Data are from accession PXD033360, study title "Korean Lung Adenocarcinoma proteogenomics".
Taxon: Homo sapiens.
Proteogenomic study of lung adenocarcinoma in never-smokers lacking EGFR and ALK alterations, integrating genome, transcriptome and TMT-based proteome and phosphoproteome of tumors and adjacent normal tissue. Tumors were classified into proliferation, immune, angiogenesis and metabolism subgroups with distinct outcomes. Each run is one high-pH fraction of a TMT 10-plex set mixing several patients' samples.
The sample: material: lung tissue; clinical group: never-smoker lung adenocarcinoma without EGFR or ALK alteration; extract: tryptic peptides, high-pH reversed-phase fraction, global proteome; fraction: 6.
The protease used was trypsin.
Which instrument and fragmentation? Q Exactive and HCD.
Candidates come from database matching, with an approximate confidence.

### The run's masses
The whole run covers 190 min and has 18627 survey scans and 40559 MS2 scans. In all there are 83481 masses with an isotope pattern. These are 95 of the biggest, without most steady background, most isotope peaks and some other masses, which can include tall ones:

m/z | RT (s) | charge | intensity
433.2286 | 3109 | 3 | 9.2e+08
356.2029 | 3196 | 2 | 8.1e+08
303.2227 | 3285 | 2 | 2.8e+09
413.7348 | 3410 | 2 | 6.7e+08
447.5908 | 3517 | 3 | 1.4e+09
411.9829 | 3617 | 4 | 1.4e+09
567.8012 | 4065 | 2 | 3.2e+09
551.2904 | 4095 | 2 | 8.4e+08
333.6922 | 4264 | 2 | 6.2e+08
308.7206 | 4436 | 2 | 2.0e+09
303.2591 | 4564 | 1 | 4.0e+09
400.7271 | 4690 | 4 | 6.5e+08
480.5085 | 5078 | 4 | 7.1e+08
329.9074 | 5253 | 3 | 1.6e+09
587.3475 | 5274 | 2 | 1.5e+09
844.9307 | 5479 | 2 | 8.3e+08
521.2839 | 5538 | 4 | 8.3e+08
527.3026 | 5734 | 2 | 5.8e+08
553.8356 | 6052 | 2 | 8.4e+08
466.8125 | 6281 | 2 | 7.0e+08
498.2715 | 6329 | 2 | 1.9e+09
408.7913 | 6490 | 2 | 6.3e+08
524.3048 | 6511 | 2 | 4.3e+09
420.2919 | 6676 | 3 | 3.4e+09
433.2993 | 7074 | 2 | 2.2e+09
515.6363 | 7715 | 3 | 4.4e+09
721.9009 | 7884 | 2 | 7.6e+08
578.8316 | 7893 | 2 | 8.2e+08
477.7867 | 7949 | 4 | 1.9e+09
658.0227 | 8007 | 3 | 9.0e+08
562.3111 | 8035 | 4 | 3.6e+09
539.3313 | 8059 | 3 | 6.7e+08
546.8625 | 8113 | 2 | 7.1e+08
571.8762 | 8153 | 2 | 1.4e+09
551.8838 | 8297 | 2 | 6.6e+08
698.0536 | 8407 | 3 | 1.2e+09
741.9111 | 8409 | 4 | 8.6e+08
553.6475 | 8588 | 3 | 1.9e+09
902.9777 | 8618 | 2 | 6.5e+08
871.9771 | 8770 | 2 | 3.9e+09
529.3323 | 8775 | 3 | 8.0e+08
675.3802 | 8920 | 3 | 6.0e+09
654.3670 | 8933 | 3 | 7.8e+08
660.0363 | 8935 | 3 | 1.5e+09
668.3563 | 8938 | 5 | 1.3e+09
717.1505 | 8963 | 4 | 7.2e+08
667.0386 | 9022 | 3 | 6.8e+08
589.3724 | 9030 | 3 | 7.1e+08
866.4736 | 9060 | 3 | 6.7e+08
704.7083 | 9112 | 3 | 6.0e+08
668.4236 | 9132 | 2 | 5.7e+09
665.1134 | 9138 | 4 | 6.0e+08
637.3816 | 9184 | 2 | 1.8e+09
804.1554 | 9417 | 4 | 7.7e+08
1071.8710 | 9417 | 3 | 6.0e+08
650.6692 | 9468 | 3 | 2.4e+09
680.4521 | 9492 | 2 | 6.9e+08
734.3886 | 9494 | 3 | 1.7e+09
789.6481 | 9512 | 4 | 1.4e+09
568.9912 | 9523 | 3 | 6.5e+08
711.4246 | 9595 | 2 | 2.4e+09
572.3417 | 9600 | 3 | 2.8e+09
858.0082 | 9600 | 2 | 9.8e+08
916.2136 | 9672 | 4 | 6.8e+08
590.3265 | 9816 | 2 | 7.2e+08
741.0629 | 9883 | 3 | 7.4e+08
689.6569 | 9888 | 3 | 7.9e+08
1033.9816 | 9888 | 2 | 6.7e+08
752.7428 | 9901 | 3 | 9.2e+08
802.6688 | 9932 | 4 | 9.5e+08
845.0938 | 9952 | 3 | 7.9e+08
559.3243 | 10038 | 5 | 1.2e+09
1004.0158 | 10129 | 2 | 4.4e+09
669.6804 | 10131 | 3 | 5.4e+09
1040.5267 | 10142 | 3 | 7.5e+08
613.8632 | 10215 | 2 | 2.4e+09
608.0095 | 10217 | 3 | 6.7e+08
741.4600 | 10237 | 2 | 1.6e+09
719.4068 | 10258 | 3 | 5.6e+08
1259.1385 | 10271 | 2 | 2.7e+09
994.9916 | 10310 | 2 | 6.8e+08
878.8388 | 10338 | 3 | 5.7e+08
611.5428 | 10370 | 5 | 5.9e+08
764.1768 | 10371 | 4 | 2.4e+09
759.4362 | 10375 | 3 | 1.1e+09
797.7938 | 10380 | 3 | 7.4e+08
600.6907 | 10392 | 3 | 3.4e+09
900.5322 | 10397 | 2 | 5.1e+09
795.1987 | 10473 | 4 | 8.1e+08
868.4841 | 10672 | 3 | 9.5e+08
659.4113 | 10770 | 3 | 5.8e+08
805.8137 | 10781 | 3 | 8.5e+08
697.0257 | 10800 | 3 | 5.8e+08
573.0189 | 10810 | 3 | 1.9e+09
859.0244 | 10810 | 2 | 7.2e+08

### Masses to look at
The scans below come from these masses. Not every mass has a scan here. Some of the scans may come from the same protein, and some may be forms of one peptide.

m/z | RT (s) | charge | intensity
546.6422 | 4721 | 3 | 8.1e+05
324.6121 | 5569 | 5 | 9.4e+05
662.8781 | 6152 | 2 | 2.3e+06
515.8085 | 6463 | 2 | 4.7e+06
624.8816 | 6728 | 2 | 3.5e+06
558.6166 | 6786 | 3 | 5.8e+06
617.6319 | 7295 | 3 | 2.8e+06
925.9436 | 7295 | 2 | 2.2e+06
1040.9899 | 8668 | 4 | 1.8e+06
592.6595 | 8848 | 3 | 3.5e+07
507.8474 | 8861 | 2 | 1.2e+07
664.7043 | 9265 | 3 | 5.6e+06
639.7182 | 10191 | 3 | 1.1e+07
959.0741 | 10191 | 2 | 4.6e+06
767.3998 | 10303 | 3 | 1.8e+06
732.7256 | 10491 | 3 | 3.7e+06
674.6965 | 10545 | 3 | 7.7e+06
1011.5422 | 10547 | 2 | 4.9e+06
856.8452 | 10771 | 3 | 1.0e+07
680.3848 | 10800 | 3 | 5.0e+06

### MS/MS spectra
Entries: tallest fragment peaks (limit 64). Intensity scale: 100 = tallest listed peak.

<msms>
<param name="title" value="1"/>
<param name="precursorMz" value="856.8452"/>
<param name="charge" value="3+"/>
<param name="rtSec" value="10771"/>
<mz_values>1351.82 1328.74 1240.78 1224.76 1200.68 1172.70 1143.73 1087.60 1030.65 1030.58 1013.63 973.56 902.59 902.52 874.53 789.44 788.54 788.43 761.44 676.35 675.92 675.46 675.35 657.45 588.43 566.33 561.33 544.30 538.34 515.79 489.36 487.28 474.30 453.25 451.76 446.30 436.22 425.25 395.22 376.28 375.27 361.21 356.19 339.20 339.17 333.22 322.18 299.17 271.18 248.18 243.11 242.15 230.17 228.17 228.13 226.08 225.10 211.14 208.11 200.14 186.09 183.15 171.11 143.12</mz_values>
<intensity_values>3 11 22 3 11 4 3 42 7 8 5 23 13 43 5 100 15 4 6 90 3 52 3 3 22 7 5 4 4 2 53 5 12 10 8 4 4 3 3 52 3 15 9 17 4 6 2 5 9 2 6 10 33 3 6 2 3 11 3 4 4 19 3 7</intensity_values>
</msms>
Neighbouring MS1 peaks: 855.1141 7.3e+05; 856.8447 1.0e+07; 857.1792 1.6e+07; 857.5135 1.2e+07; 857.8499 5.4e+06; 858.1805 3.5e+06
Peak assignments: y1 +K[TMT6plex] = 376.28, y2 +L = 489.36, y3 +V = 588.43, y4 +S = 675.46, y5 +L = 788.54, y6 +N = 902.59, y7 +Q = 1030.65, y8 +L = 1143.73, y9 +P = 1240.78, b1 +[TMT6plex]-M = 361.21, b2 +I = 474.30, b3 +S = 561.33, b4 +D = 676.35, b5 +L = 789.44, b6 +I = 902.52, b7 +A = 973.56, b8 +G = 1030.58, b9 +G = 1087.60, b10 +I = 1200.68, b11 +Q = 1328.74, y4-18 = 657.45, y7-17 = 1013.63, y10-17 = 1351.82, y10-18^2 = 675.92, a1 = 333.22, a2 = 446.30, a5 = 761.44, a6 = 874.53, a10 = 1172.70, int GI-28 = 143.12, int GI = 171.11, int PL-28 = 183.15, int AGG = 186.09, int NL-28 = 200.14, int PL = 211.14, int NL = 228.13, int IQ = 242.15, int QN = 243.11, int GIQ = 299.17, int IQP = 339.20, int LQN = 356.19, int PLQN = 453.25, int PLQNL = 566.33, whole tag = 230.17
Candidate: [TMT6plex]-MISDLIAGGIQPLQNLSVLK[TMT6plex]
Confidence: high

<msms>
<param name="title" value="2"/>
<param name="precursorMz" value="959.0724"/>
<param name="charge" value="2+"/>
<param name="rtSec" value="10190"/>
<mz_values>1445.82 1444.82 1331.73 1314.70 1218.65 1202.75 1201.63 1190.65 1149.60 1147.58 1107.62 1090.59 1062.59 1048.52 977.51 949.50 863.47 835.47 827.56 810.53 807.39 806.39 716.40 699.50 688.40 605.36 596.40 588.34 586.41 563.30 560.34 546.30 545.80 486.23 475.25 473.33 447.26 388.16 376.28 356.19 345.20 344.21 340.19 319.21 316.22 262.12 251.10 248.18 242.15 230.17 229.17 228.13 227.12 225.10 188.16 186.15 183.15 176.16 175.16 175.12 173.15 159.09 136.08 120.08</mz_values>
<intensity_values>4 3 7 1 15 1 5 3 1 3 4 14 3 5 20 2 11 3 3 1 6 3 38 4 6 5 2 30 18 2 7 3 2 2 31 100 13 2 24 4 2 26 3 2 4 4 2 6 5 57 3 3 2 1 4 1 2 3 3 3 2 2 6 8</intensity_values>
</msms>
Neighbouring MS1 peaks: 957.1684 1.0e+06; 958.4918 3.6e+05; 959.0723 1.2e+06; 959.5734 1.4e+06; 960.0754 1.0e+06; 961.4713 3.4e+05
Peak assignments: y1 +K[TMT6plex] = 376.28, y2 +P = 473.33, y3 +L = 586.41, y4 +I = 699.50, y5 +Q = 827.56, b1 +[TMT6plex]-N = 344.21, b2 +M = 475.25, b3 +L = 588.34, b4 +Q = 716.40, b5 +F = 863.47, b6 +N = 977.51, b7 +L = 1090.59, b8 +Q = 1218.65, b9 +I = 1331.73, b10 +L = 1444.82, y5-17 = 810.53, b8-17 = 1201.63, b9-17 = 1314.70, a1 = 316.22, a2 = 447.26, a3 = 560.34, a4 = 688.40, a5 = 835.47, a7 = 1062.59, a8 = 1190.65, int NL = 228.13, int LQ = 242.15, int FN = 262.12, int NLQ = 356.19, immonium F = 120.08, whole tag = 230.17, b10 M+1 = 1445.82
Candidate: [TMT6plex]-NMLQFNLQILPK[TMT6plex]
Confidence: high

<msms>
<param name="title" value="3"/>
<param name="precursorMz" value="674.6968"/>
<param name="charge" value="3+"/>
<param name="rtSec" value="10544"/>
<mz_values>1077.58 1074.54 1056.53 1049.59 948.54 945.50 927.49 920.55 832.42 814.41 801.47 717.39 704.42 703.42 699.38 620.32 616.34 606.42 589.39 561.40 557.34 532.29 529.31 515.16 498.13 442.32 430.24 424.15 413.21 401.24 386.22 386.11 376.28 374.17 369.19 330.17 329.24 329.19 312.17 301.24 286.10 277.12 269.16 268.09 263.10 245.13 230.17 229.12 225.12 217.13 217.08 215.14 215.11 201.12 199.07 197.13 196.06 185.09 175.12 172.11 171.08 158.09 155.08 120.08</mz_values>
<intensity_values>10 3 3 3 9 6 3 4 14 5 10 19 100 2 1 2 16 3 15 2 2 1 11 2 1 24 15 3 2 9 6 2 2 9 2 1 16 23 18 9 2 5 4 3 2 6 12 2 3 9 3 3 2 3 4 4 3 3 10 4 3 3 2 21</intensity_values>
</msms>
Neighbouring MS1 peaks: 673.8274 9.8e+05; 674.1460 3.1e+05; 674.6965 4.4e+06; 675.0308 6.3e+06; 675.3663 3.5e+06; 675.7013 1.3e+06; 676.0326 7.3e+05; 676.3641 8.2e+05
Peak assignments: y1 +R = 175.12, y3 +PG = 329.19, y4 +T = 430.24, y5 +V = 529.31, y6 +S = 616.34, y7 +T = 717.39, y8 +D = 832.42, y9 +L = 945.50, y10 +E = 1074.54, b1 +[TMT6plex]-V = 329.24, b2 +L = 442.32, b3 +F = 589.39, b4 +D = 704.42, b5 +P = 801.47, b6 +F = 948.54, b7 +E = 1077.58, y1-17 = 158.09, y2-17 = 215.11, y3-17 = 312.17, y4-17 = 413.21, y7-18 = 699.38, y8-18 = 814.41, y9-18 = 927.49, y10-18 = 1056.53, a1 = 301.24, a3 = 561.40, a6 = 920.55, a7 = 1049.59, int PG = 155.08, int DT-18 = 199.07, int VT = 201.12, int DT = 217.08, int PF-28 = 217.13, int LD = 229.12, int PF = 245.13, int FD = 263.10, int FE = 277.12, int LDT = 330.17, int PFE = 374.17, immonium F = 120.08, whole tag = 230.17
Candidate: [TMT6plex]-VLFDPFELDTSVTPGR
Confidence: high

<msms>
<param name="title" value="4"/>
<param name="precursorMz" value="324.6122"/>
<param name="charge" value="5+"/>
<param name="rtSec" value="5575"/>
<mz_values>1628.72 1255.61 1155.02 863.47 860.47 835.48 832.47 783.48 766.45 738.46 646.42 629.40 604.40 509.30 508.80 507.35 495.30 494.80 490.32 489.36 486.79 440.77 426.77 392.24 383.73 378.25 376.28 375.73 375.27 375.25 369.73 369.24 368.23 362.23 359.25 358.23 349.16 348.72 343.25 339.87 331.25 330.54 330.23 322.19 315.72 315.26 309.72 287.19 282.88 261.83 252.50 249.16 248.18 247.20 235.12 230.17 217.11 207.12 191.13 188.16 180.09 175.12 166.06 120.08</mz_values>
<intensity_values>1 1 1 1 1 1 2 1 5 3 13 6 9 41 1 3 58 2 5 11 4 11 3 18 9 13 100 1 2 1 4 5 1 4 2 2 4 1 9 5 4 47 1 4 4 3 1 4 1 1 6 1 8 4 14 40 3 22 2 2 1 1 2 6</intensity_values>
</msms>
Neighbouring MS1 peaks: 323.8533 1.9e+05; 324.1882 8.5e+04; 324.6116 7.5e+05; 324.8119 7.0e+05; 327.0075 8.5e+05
Peak assignments: y1 +K[TMT6plex] = 376.28, y2 +I = 489.36, b1 +[TMT6plex]-L = 343.25, b2 +F = 490.32, b3 +R = 646.42, b4 +H = 783.48, b4^2 = 392.24, b4^3 = 261.83, b5^2 +P = 440.77, b6^2 +H = 509.30, b6^3 = 339.87, y1-17 = 359.25, b3-17 = 629.40, b4-17 = 766.45, b4-17^2 = 383.73, a1 = 315.26, int HP-28 = 207.12, int HP = 235.12, immonium F = 120.08, whole tag = 230.17
Candidate: [TMT6plex]-LFRHPHIIK[TMT6plex]
Confidence: high

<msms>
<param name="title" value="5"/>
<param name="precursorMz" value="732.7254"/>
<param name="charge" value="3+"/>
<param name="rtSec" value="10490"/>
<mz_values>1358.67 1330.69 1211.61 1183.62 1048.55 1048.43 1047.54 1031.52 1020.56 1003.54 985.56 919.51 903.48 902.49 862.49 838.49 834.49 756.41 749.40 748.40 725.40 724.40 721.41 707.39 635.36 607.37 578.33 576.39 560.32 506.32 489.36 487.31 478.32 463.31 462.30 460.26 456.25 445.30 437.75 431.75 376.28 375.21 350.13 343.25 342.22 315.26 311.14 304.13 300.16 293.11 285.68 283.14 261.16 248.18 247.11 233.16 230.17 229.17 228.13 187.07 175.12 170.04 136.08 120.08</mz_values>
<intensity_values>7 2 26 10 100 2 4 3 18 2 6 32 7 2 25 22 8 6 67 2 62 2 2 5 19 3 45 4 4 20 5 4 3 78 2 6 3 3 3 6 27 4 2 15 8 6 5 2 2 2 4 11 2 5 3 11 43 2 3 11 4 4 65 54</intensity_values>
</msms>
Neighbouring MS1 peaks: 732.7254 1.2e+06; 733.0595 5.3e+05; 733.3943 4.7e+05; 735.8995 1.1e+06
Peak assignments: y1 +K[TMT6plex] = 376.28, y2 +S = 463.31, y3 +D = 578.33, y4 +F = 725.40, y5 +I = 838.49, y6 +F = 985.56, b1 +[TMT6plex]-L = 343.25, b2 +Y = 506.32, b3 +E = 635.36, b4 +N = 749.40, b5 +L = 862.49, b6 +G = 919.51, b7 +E = 1048.55, b8 +Y = 1211.61, b9 +F = 1358.67, y2-18 = 445.30, y3-18 = 560.32, y4-18 = 707.39, b6-17 = 902.49, b7-17 = 1031.52, a1 = 315.26, a2 = 478.32, a3 = 607.37, a4 = 721.41, a5 = 834.49, a7 = 1020.56, a8 = 1183.62, a9 = 1330.69, int GE = 187.07, int NL = 228.13, int FI-28 = 233.16, int FI = 261.16, int YF-28 = 283.14, int YE = 293.11, int LGE = 300.16, int YF = 311.14, int GEY = 350.13, immonium F = 120.08, immonium Y = 136.08, whole tag = 230.17
Candidate: [TMT6plex]-LYENLGEYFIFDSK[TMT6plex]
Confidence: high

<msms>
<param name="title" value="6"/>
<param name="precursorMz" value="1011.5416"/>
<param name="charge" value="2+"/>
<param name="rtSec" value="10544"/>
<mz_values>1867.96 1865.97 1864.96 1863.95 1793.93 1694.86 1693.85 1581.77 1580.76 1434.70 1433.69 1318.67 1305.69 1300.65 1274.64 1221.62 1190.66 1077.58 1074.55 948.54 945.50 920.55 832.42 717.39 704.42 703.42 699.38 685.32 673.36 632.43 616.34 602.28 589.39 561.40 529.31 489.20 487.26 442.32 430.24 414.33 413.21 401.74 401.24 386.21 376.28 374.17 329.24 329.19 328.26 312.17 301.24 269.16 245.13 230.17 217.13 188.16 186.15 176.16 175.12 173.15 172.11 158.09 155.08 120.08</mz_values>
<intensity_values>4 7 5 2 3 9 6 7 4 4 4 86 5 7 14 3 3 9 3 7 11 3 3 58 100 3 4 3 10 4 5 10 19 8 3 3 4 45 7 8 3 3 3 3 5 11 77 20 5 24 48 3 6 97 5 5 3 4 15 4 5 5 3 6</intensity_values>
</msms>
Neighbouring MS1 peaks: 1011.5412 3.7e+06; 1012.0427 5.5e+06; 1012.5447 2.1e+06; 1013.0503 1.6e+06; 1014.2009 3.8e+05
Same neutral mass as scan 3, in a different charge state and at about the same time. Recurring here: that scan's y3, y4, y5, y6, y7, y8, y9 and y10.
Peak assignments: y1 +R = 175.12, y3 +PG = 329.19, y4 +T = 430.24, y5 +V = 529.31, y6 +S = 616.34, y7 +T = 717.39, y8 +D = 832.42, y9 +L = 945.50, y10 +E = 1074.55, y11 +F = 1221.62, y12 +P = 1318.67, y13 +D = 1433.69, y14 +F = 1580.76, y15 +L = 1693.85, b1 +[TMT6plex]-V = 329.24, b2 +L = 442.32, b3 +F = 589.39, b4 +D = 704.42, b6 +PF = 948.54, b7 +E = 1077.58, b8 +L = 1190.66, b9 +D = 1305.69, y1-17 = 158.09, y3-17 = 312.17, y4-17 = 413.21, y7-18 = 699.38, y12-18 = 1300.65, a1 = 301.24, a2 = 414.33, a3 = 561.40, a6 = 920.55, int PG = 155.08, int PF-28 = 217.13, int PF = 245.13, int PFE = 374.17, int PFEL = 487.26, int DPFE = 489.20, int PFELD = 602.28, immonium F = 120.08, whole tag = 230.17, y13 M+1 = 1434.70, y14 M+1 = 1581.77, y15 M+1 = 1694.86
Candidate: [TMT6plex]-VLFDPFELDTSVTPGR
Confidence: high

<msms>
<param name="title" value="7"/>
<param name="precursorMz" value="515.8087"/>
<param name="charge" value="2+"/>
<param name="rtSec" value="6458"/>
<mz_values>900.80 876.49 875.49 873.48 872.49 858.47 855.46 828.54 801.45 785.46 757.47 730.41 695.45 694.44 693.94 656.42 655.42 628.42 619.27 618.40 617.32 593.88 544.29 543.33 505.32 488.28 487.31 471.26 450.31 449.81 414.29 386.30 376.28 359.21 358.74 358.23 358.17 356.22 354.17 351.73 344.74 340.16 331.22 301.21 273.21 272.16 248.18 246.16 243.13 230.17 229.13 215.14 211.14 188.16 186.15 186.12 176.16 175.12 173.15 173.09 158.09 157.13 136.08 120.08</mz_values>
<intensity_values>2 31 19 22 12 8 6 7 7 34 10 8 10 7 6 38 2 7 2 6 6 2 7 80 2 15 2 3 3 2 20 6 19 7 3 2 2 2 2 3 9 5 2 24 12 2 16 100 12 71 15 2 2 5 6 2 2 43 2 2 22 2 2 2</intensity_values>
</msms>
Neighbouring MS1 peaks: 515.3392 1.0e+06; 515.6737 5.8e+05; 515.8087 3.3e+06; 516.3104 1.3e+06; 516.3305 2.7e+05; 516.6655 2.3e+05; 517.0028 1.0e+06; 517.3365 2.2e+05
Peak assignments: y1 +R = 175.12, y2 +A = 246.16, y4 +LE = 488.28, y5 +E = 617.32, y6 +L = 730.41, b1 +[TMT6plex]-A = 301.21, b2 +L = 414.29, b3 +E = 543.33, b4 +L = 656.42, b5 +E = 785.46, y1-17 = 158.09, y2-17 = 229.13, y3-17 = 358.17, y4-17 = 471.26, a1 = 273.21, a2 = 386.30, a4 = 628.42, a5 = 757.47, int LE-28 = 215.14, int LE = 243.13, int LEL = 356.22, whole tag = 230.17
Candidate: [TMT6plex]-ALELEAR
Confidence: high

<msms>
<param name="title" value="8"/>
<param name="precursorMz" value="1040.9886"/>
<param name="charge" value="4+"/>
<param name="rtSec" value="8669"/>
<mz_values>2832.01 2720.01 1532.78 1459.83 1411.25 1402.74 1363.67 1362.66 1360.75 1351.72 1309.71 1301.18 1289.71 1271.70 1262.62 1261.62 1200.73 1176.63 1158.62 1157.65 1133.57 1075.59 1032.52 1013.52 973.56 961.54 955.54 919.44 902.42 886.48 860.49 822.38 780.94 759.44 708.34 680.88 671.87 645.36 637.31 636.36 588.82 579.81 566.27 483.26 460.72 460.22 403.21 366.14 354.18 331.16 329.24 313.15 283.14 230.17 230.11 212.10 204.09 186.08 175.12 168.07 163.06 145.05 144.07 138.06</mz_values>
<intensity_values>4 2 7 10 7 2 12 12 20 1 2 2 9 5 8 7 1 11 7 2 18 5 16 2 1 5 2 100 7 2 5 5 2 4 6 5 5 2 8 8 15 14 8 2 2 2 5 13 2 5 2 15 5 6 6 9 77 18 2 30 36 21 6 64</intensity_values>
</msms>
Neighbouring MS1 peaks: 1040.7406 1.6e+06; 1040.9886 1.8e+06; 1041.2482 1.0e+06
Peak assignments: y1 +R = 175.12, y3 +NN = 403.21, y4 +Y = 566.27, y5 +A = 637.31, y6 +A = 708.34, y7 +N = 822.38, y8 +P = 919.44, y8^2 = 460.22, y9 +L = 1032.52, y10 +T = 1133.57, y14 = 1532.78, b1 +[TMT6plex]-V = 329.24, b7 = 973.56, y8-17 = 902.42, b7-18 = 955.54, HexNAc fragment = 138.06, HexNAc fragment = 144.07, HexNAc-2H2O = 168.07, HexNAc-H2O = 186.08, HexNAc = 204.09, HexHexNAc = 366.14, Y0^2 = 1309.71, Y1^2 = 1411.25, int PN = 212.10, int TQ = 230.11, int PNA = 283.14, int TQT-18 = 313.15, int TQT = 331.16, int PNAA = 354.18, whole tag = 230.17, y8^2 M+1 = 460.72
Candidate: [TMT6plex]-VN[Glycan:HexNAc2Hex7]LTTNTIAVTQTLPNAAYNNR at M+2
Confidence: fairly high

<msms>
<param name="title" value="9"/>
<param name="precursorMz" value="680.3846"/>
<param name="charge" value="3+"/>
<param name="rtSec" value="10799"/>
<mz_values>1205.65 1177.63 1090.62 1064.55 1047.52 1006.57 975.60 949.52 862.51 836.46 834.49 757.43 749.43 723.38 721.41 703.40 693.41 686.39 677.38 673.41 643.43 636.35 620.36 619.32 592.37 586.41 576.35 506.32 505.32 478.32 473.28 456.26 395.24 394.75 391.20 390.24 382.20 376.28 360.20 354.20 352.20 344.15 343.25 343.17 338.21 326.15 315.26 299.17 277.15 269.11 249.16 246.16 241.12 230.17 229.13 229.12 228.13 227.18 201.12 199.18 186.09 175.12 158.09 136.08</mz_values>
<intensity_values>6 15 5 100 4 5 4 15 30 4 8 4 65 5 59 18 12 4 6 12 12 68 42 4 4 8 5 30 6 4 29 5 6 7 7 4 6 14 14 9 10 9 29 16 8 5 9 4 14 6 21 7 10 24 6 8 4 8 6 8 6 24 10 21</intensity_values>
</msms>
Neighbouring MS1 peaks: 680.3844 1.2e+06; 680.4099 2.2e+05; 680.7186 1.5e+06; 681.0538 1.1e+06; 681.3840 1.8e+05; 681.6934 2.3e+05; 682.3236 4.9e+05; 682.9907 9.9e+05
Peak assignments: y1 +R = 175.12, y2 +A = 246.16, y3 +N = 360.20, y4 +I = 473.28, y5 +Y = 636.35, y6 +L = 749.43, y7 +L = 862.51, y8 +L = 975.60, y9 +D = 1090.62, y10 +D = 1205.65, b1 +[TMT6plex]-L = 343.25, b2 +Y = 506.32, b3 +N = 620.36, b4 +T = 721.41, b5 +L = 834.49, b6 +D = 949.52, b7 +D = 1064.55, b8 +L = 1177.63, y1-17 = 158.09, y2-17 = 229.13, y3-17 = 343.17, y4-17 = 456.26, y5-17 = 619.32, b4-18 = 703.40, b7-17 = 1047.52, a1 = 315.26, a2 = 478.32, a3 = 592.37, a4 = 693.41, int NA = 186.09, int LL-28 = 199.18, int LD-28 = 201.12, int LL = 227.18, int IN = 228.13, int LD = 229.12, int LY-28 = 249.16, int LY = 277.15, int INA = 299.17, int LDD = 344.15, int LLY = 390.24, int YIN = 391.20, immonium Y = 136.08, whole tag = 230.17
Candidate: [TMT6plex]-LYNTLDDLLLYINAR
Confidence: high

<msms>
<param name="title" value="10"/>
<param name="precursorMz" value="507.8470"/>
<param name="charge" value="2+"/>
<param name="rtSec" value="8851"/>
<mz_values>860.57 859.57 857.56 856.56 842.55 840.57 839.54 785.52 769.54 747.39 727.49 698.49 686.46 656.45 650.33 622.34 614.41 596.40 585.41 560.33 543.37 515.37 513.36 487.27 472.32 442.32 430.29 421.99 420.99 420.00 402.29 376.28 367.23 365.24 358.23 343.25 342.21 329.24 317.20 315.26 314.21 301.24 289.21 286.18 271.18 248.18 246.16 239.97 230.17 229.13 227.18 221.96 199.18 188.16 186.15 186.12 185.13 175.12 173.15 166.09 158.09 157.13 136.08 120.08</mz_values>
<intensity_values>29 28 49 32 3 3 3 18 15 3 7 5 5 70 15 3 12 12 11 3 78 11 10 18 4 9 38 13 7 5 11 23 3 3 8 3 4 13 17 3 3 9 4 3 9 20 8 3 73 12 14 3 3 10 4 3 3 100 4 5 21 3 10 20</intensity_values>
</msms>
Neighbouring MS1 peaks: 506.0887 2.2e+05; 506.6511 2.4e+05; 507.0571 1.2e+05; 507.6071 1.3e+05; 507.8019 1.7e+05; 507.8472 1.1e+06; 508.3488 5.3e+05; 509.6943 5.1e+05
Peak assignments: y1 +R = 175.12, y2 +A = 246.16, y4 +LL = 472.32, y5 +L = 585.41, y6 +L = 698.49, b1 +[TMT6plex]-S = 317.20, b2 +L = 430.29, b3 +L = 543.37, b4 +L = 656.45, b5 +L = 769.54, b6 +A = 840.57, y1-17 = 158.09, y2-17 = 229.13, y3-17 = 342.21, a1 = 289.21, a2 = 402.29, a3 = 515.37, int LA-28 = 157.13, int LA = 185.13, int LL-28 = 199.18, int LL = 227.18, whole tag = 230.17
Candidate: [TMT6plex]-SLLLLAR
Confidence: high

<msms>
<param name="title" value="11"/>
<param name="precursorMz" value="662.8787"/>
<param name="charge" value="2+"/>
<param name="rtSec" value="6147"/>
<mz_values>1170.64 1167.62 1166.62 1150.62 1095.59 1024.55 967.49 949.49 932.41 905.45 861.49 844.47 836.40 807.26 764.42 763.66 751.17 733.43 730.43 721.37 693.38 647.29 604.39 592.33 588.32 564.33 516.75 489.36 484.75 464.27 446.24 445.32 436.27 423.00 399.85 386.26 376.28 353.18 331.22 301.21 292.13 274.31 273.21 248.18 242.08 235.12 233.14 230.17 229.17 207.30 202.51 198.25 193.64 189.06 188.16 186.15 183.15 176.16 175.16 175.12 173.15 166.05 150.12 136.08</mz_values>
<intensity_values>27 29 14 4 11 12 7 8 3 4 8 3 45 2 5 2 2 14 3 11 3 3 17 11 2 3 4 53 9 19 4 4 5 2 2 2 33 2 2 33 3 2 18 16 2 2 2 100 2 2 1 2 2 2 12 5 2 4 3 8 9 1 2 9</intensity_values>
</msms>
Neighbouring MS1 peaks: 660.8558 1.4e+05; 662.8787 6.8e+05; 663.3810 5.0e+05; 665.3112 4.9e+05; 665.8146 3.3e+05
Peak assignments: y1 +K[TMT6plex] = 376.28, y2 +L = 489.36, y3 +D = 604.39, y4 +E = 733.43, y5 +Q = 861.49, y6 +Y = 1024.55, b1 +[TMT6plex]-A = 301.21, b2 +Y = 464.27, b3 +Q = 592.33, b4 +E = 721.37, b5 +D = 836.40, b6 +L = 949.49, y5-17 = 844.47, a1 = 273.21, a2 = 436.27, a3 = 564.33, a4 = 693.38, int YQ = 292.13, immonium Y = 136.08, whole tag = 230.17
Candidate: [TMT6plex]-AYQEDLK[TMT6plex]
Confidence: high

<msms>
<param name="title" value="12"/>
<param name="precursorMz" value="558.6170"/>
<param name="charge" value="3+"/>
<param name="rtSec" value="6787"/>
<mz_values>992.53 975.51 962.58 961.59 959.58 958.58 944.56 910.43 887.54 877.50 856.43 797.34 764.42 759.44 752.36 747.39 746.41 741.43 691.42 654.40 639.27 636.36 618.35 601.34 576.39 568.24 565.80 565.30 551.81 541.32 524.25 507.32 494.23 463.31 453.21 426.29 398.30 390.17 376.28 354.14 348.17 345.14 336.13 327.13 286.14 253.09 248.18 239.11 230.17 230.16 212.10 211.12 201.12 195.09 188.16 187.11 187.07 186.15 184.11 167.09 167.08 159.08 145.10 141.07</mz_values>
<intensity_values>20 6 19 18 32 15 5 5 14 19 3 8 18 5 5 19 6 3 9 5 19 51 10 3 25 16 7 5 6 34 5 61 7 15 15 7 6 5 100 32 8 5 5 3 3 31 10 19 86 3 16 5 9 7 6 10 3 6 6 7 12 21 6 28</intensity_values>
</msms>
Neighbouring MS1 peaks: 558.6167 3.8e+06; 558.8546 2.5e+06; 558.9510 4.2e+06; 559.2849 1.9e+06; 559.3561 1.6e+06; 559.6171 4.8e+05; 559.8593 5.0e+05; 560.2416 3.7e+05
Peak assignments: y1 +K[TMT6plex] = 376.28, y2 +M = 507.32, y3 +E = 636.36, y4 +Q = 764.42, y5 +L = 877.50, y6 +D = 992.53, y7^2 +H = 565.30, b2 +GT = 159.08, b4 +AD = 345.14, b8 = 797.34, b9 +L = 910.43, y3-18 = 618.35, y4-18 = 746.41, y4-17 = 747.39, y6-17 = 975.51, b2-18 = 141.07, b3-18 = 212.10, b4-18 = 327.13, b8-18^2 = 390.17, int AD = 187.07, int VT = 201.12, int TH-28 = 211.12, int TH = 239.11, int HD = 253.09, int ADV = 286.14, int THD-18 = 336.13, int THD = 354.14, int DVTH = 453.21, int HDLQ = 494.23, whole tag = 230.17, y7^2 M+1 = 565.80
Candidate: GTADVTHDLQEMK[TMT6plex]
Confidence: high

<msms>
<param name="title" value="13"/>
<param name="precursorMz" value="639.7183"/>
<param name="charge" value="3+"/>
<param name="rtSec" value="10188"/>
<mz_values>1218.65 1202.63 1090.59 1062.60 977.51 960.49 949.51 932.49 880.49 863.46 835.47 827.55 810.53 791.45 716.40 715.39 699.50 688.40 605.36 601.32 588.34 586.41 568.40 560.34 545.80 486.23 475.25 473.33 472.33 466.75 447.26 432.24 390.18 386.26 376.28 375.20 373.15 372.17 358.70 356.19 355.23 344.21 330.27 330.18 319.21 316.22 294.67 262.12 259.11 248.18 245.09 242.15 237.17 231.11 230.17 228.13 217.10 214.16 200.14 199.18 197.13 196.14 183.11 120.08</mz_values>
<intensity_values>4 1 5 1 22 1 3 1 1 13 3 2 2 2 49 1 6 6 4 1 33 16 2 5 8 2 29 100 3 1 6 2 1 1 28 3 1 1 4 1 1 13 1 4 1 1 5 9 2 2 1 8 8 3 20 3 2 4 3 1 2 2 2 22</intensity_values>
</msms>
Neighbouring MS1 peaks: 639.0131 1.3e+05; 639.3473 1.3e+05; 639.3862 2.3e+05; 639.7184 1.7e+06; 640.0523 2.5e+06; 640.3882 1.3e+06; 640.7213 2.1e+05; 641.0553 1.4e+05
The same neutral mass as scan 2, in a different charge state and at about the same time. The peaks in common include scan 2's b6, b7, b8, y1, y2, y3, y4 and y5.
Peak assignments: y1 +K[TMT6plex] = 376.28, y2 +P = 473.33, y2^2 = 237.17, y3 +L = 586.41, y4 +I = 699.50, y5 +Q = 827.55, b1 +[TMT6plex]-N = 344.21, b2 +M = 475.25, b3 +L = 588.34, b4 +Q = 716.40, b5 +F = 863.46, b6 +N = 977.51, b7 +L = 1090.59, b8 +Q = 1218.65, y3-18 = 568.40, y5-17 = 810.53, b6-17 = 960.49, a1 = 316.22, a2 = 447.26, a3 = 560.34, a4 = 688.40, a5 = 835.47, a6 = 949.51, a7 = 1062.60, int NL-28 = 200.14, int LQ-28 = 214.16, int NL = 228.13, int LQ = 242.15, int FN = 262.12, int LQI = 355.23, int NLQ = 356.19, int FNL = 375.20, int QFN = 390.18, immonium F = 120.08, whole tag = 230.17
Candidate: [TMT6plex]-NMLQFNLQILPK[TMT6plex]
Confidence: high

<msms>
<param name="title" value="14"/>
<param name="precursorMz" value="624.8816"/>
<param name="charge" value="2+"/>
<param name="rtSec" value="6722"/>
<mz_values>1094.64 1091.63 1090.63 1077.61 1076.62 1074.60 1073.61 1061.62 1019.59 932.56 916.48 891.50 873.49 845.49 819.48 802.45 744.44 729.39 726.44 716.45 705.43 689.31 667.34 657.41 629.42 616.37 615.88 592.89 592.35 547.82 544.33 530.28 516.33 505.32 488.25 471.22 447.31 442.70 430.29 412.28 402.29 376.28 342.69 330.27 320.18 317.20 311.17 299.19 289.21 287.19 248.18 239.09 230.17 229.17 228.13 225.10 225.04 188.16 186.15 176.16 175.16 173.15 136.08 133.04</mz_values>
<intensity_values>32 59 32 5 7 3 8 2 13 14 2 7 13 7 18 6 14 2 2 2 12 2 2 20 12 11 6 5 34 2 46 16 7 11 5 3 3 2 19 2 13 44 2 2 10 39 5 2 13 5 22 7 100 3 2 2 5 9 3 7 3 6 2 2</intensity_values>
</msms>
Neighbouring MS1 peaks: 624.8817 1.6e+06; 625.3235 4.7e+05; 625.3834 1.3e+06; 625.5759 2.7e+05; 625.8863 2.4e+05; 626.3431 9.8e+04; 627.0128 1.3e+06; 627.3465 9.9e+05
Peak assignments: y1 +K[TMT6plex] = 376.28, y2 +E = 505.32, y3 +S = 592.35, y4 +L = 705.43, y5 +N = 819.48, y6 +L = 932.56, b1 +[TMT6plex]-S = 317.20, b2 +L = 430.29, b3 +N = 544.33, b4 +L = 657.41, b5 +S = 744.44, b6 +E = 873.49, y5-17 = 802.45, b2-18 = 412.28, b5-18 = 726.44, a1 = 289.21, a2 = 402.29, a3 = 516.33, a4 = 629.42, a5 = 716.45, a6 = 845.49, precursor-18^2 = 615.88, precursor-17^2 = 616.37, int LN = 228.13, whole tag = 230.17
Candidate: [TMT6plex]-SLNLSEK[TMT6plex]
Confidence: high

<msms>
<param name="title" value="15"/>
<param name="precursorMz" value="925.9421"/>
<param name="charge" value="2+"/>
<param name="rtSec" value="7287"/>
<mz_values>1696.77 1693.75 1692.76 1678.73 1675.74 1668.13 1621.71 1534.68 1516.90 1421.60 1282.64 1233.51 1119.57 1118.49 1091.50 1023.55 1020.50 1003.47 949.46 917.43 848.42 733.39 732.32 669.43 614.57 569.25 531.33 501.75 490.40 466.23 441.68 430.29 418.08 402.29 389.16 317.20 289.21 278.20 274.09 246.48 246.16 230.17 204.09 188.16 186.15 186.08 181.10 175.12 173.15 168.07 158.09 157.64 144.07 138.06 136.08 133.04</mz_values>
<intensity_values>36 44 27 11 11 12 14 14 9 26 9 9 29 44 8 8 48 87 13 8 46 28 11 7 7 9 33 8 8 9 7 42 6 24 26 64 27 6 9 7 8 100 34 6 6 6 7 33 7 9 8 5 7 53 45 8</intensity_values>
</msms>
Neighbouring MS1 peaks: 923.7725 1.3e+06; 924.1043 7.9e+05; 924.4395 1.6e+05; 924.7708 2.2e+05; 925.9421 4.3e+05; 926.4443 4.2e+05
Peak assignments: y1 +R = 175.12, y2 +A = 246.16, y4 +YC[Carbamidomethyl] = 569.25, y5 +Y = 732.32, y10 = 1233.51, y12 +TS = 1421.60, y13 +L = 1534.68, b1 +[TMT6plex]-S = 317.20, b2 +L = 430.29, b3 +T = 531.33, b7 = 949.46, b8 +A = 1020.50, b9 +V = 1119.57, b10 +Y = 1282.64, y1-17 = 158.09, y3-17 = 389.16, a1 = 289.21, a2 = 402.29, precursor-17^2 = 917.43, immonium C(cam) = 133.04, immonium Y = 136.08, whole tag = 230.17
Candidate: [TMT6plex]-SLTSEDSAVYYC[Carbamidomethyl]AR
Confidence: low
Alternatives: [TMT6plex]-SLTSDESAVYYC[Carbamidomethyl]AR [low]

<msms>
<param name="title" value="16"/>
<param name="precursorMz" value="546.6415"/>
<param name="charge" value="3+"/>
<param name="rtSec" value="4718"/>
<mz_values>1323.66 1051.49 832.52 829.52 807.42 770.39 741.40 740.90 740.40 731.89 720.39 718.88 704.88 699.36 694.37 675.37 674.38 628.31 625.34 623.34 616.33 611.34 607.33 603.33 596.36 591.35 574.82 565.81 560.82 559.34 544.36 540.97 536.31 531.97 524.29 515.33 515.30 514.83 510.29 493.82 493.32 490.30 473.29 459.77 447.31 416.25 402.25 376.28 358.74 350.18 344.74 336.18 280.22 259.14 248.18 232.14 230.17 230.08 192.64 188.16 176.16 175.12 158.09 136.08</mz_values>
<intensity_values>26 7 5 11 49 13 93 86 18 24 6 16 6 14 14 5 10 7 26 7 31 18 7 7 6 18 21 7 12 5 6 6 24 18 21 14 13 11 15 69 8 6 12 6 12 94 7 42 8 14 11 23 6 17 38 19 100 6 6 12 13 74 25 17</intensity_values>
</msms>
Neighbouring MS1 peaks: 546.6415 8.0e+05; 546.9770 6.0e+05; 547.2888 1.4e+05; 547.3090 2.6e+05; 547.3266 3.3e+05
Peak assignments: y1 +R = 175.12, y4 +TLT = 490.30, y5 +T = 591.35, y6 +E = 720.39, y7 +S = 807.42, y9 +EN[Deamidated] = 1051.49, b2^2 +[TMT6plex]-K[TMT6plex]E = 358.74, b3^2 +N[Deamidated] = 416.25, b4^2 +S = 459.77, b5^2 +E = 524.29, b6^2 +T = 574.82, b7^2 +T = 625.34, y1-17 = 158.09, y2-17 = 259.14, b6-18^2 = 565.81, b7-18^2 = 616.33, precursor-17^3 = 540.97, whole tag = 230.17
Candidate: [TMT6plex]-K[TMT6plex]EN[Deamidated]SETTLTR
Confidence: high

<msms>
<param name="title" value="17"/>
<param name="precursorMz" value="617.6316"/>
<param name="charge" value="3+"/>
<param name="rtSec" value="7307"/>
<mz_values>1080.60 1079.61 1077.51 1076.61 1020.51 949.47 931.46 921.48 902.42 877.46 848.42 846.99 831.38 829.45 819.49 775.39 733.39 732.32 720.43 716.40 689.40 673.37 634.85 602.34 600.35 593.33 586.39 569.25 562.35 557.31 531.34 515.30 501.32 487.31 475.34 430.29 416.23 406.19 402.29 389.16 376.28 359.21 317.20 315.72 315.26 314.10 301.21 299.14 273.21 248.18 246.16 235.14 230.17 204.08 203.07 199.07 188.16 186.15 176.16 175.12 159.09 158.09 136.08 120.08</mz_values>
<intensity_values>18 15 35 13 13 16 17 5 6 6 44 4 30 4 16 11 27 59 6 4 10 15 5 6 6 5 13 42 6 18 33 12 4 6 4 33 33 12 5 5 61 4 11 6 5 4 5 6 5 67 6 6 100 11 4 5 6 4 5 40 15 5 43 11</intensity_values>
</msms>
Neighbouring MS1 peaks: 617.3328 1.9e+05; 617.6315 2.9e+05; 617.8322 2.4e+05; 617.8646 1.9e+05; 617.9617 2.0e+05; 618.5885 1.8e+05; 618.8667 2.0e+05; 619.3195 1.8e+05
Peak assignments: y1 +R = 175.12, y2 +A = 246.16, y3 +C[Carbamidomethyl] = 406.19, y4 +Y = 569.25, y5 +Y = 732.32, y6 +V = 831.38, y7 +A = 902.42, b1 +[TMT6plex]-S = 317.20, b2 +L = 430.29, b3 +T = 531.34, b7 = 949.47, b8 +A = 1020.51, y1-17 = 158.09, y3-17 = 389.16, b4-18 = 600.35, b7-18 = 931.46, a2 = 402.29, a7 = 921.48, immonium Y = 136.08, whole tag = 230.17
Candidate: [TMT6plex]-SLTSEDSAVYYC[Carbamidomethyl]AR
Confidence: high
Another precursor seems to contribute: [TMT6plex]-ADVSAWK[TMT6plex] [z=2] - y1 = 376.28, b2 = 416.23, b3 = 515.30, y2 = 562.35, b4 = 602.34, b5 = 673.37, y4 = 720.43, y5 = 819.49

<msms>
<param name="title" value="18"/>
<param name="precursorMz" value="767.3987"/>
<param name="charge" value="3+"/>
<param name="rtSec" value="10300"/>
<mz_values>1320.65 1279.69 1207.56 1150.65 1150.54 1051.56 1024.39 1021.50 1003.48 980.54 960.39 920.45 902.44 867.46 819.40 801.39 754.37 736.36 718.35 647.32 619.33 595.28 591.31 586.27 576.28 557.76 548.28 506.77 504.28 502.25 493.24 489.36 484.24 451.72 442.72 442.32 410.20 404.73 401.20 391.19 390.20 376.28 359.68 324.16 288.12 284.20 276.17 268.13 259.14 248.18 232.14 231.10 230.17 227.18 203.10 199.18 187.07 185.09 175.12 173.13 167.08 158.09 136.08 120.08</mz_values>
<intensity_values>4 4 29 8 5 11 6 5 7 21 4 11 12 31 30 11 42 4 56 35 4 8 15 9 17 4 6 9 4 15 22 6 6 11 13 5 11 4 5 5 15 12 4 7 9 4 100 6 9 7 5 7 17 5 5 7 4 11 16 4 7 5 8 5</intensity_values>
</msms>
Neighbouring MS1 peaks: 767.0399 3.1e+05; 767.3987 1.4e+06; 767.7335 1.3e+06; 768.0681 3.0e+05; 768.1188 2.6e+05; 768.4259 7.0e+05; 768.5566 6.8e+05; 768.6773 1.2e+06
Peak assignments: y1 +R = 175.12, y2 +T = 276.17, y3 +D = 391.19, y4 +L = 504.28, y5 +S = 591.31, y6 +Y = 754.37, y7 +I = 867.46, y8 +L = 980.54, y10 +GL = 1150.65, y11 +E = 1279.69, b1 +[TMT6plex]-C[Carbamidomethyl] = 390.20, b2 +W = 576.28, b3 +A = 647.32, b4 +A = 718.35, b5 +T = 819.40, b6 +T = 920.45, b7 +T = 1021.50, b8 +E = 1150.54, b9 +G = 1207.56, b10 +L = 1320.65, y1-17 = 158.09, y2-17 = 259.14, y6-18 = 736.36, b5-18 = 801.39, b6-18 = 902.44, b7-18 = 1003.48, a2 = 548.28, a3 = 619.33, int TT-18 = 185.09, int EG = 187.07, int LL-28 = 199.18, int TT = 203.10, int LL = 227.18, int TE = 231.10, int GLL = 284.20, int TEG = 288.12, int TEGL = 401.20, immonium Y = 136.08, whole tag = 230.17
Candidate: [TMT6plex]-C[Carbamidomethyl]WAATTTEGLLIYSLDTR
Confidence: high

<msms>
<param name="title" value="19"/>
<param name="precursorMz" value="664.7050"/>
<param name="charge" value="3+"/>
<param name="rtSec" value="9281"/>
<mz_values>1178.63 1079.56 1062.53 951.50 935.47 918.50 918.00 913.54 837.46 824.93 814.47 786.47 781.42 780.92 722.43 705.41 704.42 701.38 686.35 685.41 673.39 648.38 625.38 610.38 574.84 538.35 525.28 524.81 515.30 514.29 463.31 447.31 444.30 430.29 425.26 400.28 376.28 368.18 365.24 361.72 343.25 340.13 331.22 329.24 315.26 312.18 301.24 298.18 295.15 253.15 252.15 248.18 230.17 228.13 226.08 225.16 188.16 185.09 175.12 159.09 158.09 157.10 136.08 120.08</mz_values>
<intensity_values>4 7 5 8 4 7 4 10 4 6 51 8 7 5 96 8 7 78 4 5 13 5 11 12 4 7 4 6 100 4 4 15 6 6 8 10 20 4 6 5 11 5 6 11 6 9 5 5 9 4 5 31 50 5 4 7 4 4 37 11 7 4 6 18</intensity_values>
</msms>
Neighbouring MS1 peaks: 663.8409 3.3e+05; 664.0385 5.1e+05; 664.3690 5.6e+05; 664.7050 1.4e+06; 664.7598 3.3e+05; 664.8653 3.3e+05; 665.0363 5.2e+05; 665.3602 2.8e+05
Peak assignments: y1 +R = 175.12, y2 +H = 312.18, y3 +L = 425.26, y4 +L = 538.35, y5 +S = 625.38, y6 +P = 722.43, y6^2 = 361.72, y7 +D = 837.46, y8 +N = 951.50, y9 +Q = 1079.56, y10 +V = 1178.63, b1 +[TMT6plex]-V = 329.24, b2 +A = 400.28, b3 +D = 515.30, b4 +W = 701.38, b5 +L = 814.47, b6 +V = 913.54, y1-17 = 158.09, y2-17 = 295.15, y6-18 = 704.42, y6-17 = 705.41, y9-17 = 1062.53, a1 = 301.24, a4 = 673.39, a5 = 786.47, int PS-28 = 157.10, int PS = 185.09, int VQ = 228.13, int PSL = 298.18, immonium W = 159.09, whole tag = 230.17
Candidate: [TMT6plex]-VADWLVQNDPSLLHR
Confidence: fairly high

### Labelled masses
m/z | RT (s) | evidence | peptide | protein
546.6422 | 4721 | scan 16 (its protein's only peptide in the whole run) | [TMT6plex]-K[TMT6plex]EN[Deamidated]SETTLTR | LAD1 (rests on one peptide)
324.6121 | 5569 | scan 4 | [TMT6plex]-LFRHPHIIK[TMT6plex] | PRKAA1 (or a close relative)
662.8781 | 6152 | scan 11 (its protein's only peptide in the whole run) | [TMT6plex]-AYQEDLK[TMT6plex] | WBP4 (rests on one peptide)
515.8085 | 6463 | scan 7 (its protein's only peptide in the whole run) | [TMT6plex]-ALELEAR | TNFAIP2 (rests on one peptide)
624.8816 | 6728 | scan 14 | [TMT6plex]-SLNLSEK[TMT6plex] | DIAPH2
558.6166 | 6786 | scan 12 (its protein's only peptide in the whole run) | GTADVTHDLQEMK[TMT6plex] | SLC2A1 (rests on one peptide)
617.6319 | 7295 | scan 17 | [TMT6plex]-SLTSEDSAVYYC[Carbamidomethyl]AR | -
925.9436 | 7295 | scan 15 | [TMT6plex]-SLTSEDSAVYYC[Carbamidomethyl]AR (uncertain) | -
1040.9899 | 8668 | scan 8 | [TMT6plex]-VN[Glycan:HexNAc2Hex7]LTTNTIAVTQTLPNAAYNNR at M+2 | OLFM4
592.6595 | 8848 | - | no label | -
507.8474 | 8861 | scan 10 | [TMT6plex]-SLLLLAR | DIAPH2 (or a close relative)
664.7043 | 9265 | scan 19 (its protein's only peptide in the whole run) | [TMT6plex]-VADWLVQNDPSLLHR | CEP170B (rests on one peptide)
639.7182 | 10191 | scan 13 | [TMT6plex]-NMLQFNLQILPK[TMT6plex] | EIF3D
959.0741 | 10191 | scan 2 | [TMT6plex]-NMLQFNLQILPK[TMT6plex] | EIF3D
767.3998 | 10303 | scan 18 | [TMT6plex]-C[Carbamidomethyl]WAATTTEGLLIYSLDTR | PWP2
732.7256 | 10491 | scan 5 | [TMT6plex]-LYENLGEYFIFDSK[TMT6plex] | DIAPH2
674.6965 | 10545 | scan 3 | [TMT6plex]-VLFDPFELDTSVTPGR | PWP2
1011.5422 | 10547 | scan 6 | [TMT6plex]-VLFDPFELDTSVTPGR | PWP2
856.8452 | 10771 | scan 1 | [TMT6plex]-MISDLIAGGIQPLQNLSVLK[TMT6plex] | GSTZ1
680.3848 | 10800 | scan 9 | [TMT6plex]-LYNTLDDLLLYINAR | OLFM4

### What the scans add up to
- Scans 3, 6 and 18: 2 peptides of Periodic tryptophan protein 2 homolog (PWP2, Q15269). These scans cover residues 716-749 of its 919 residues.
- Scans 5, 10 and 14: 3 peptides of Protein diaphanous homolog 2 (DIAPH2, O60879). These scans cover residues 98-104, 256-262 and 971-984 of its 1101 residues. 1 of the peptides could also come from a close relative.
- Scans 8 and 9: 2 peptides of Olfactomedin-4 (OLFM4, Q6UX06). These scans cover residues 305-319 and 351-372 of its 510 residues.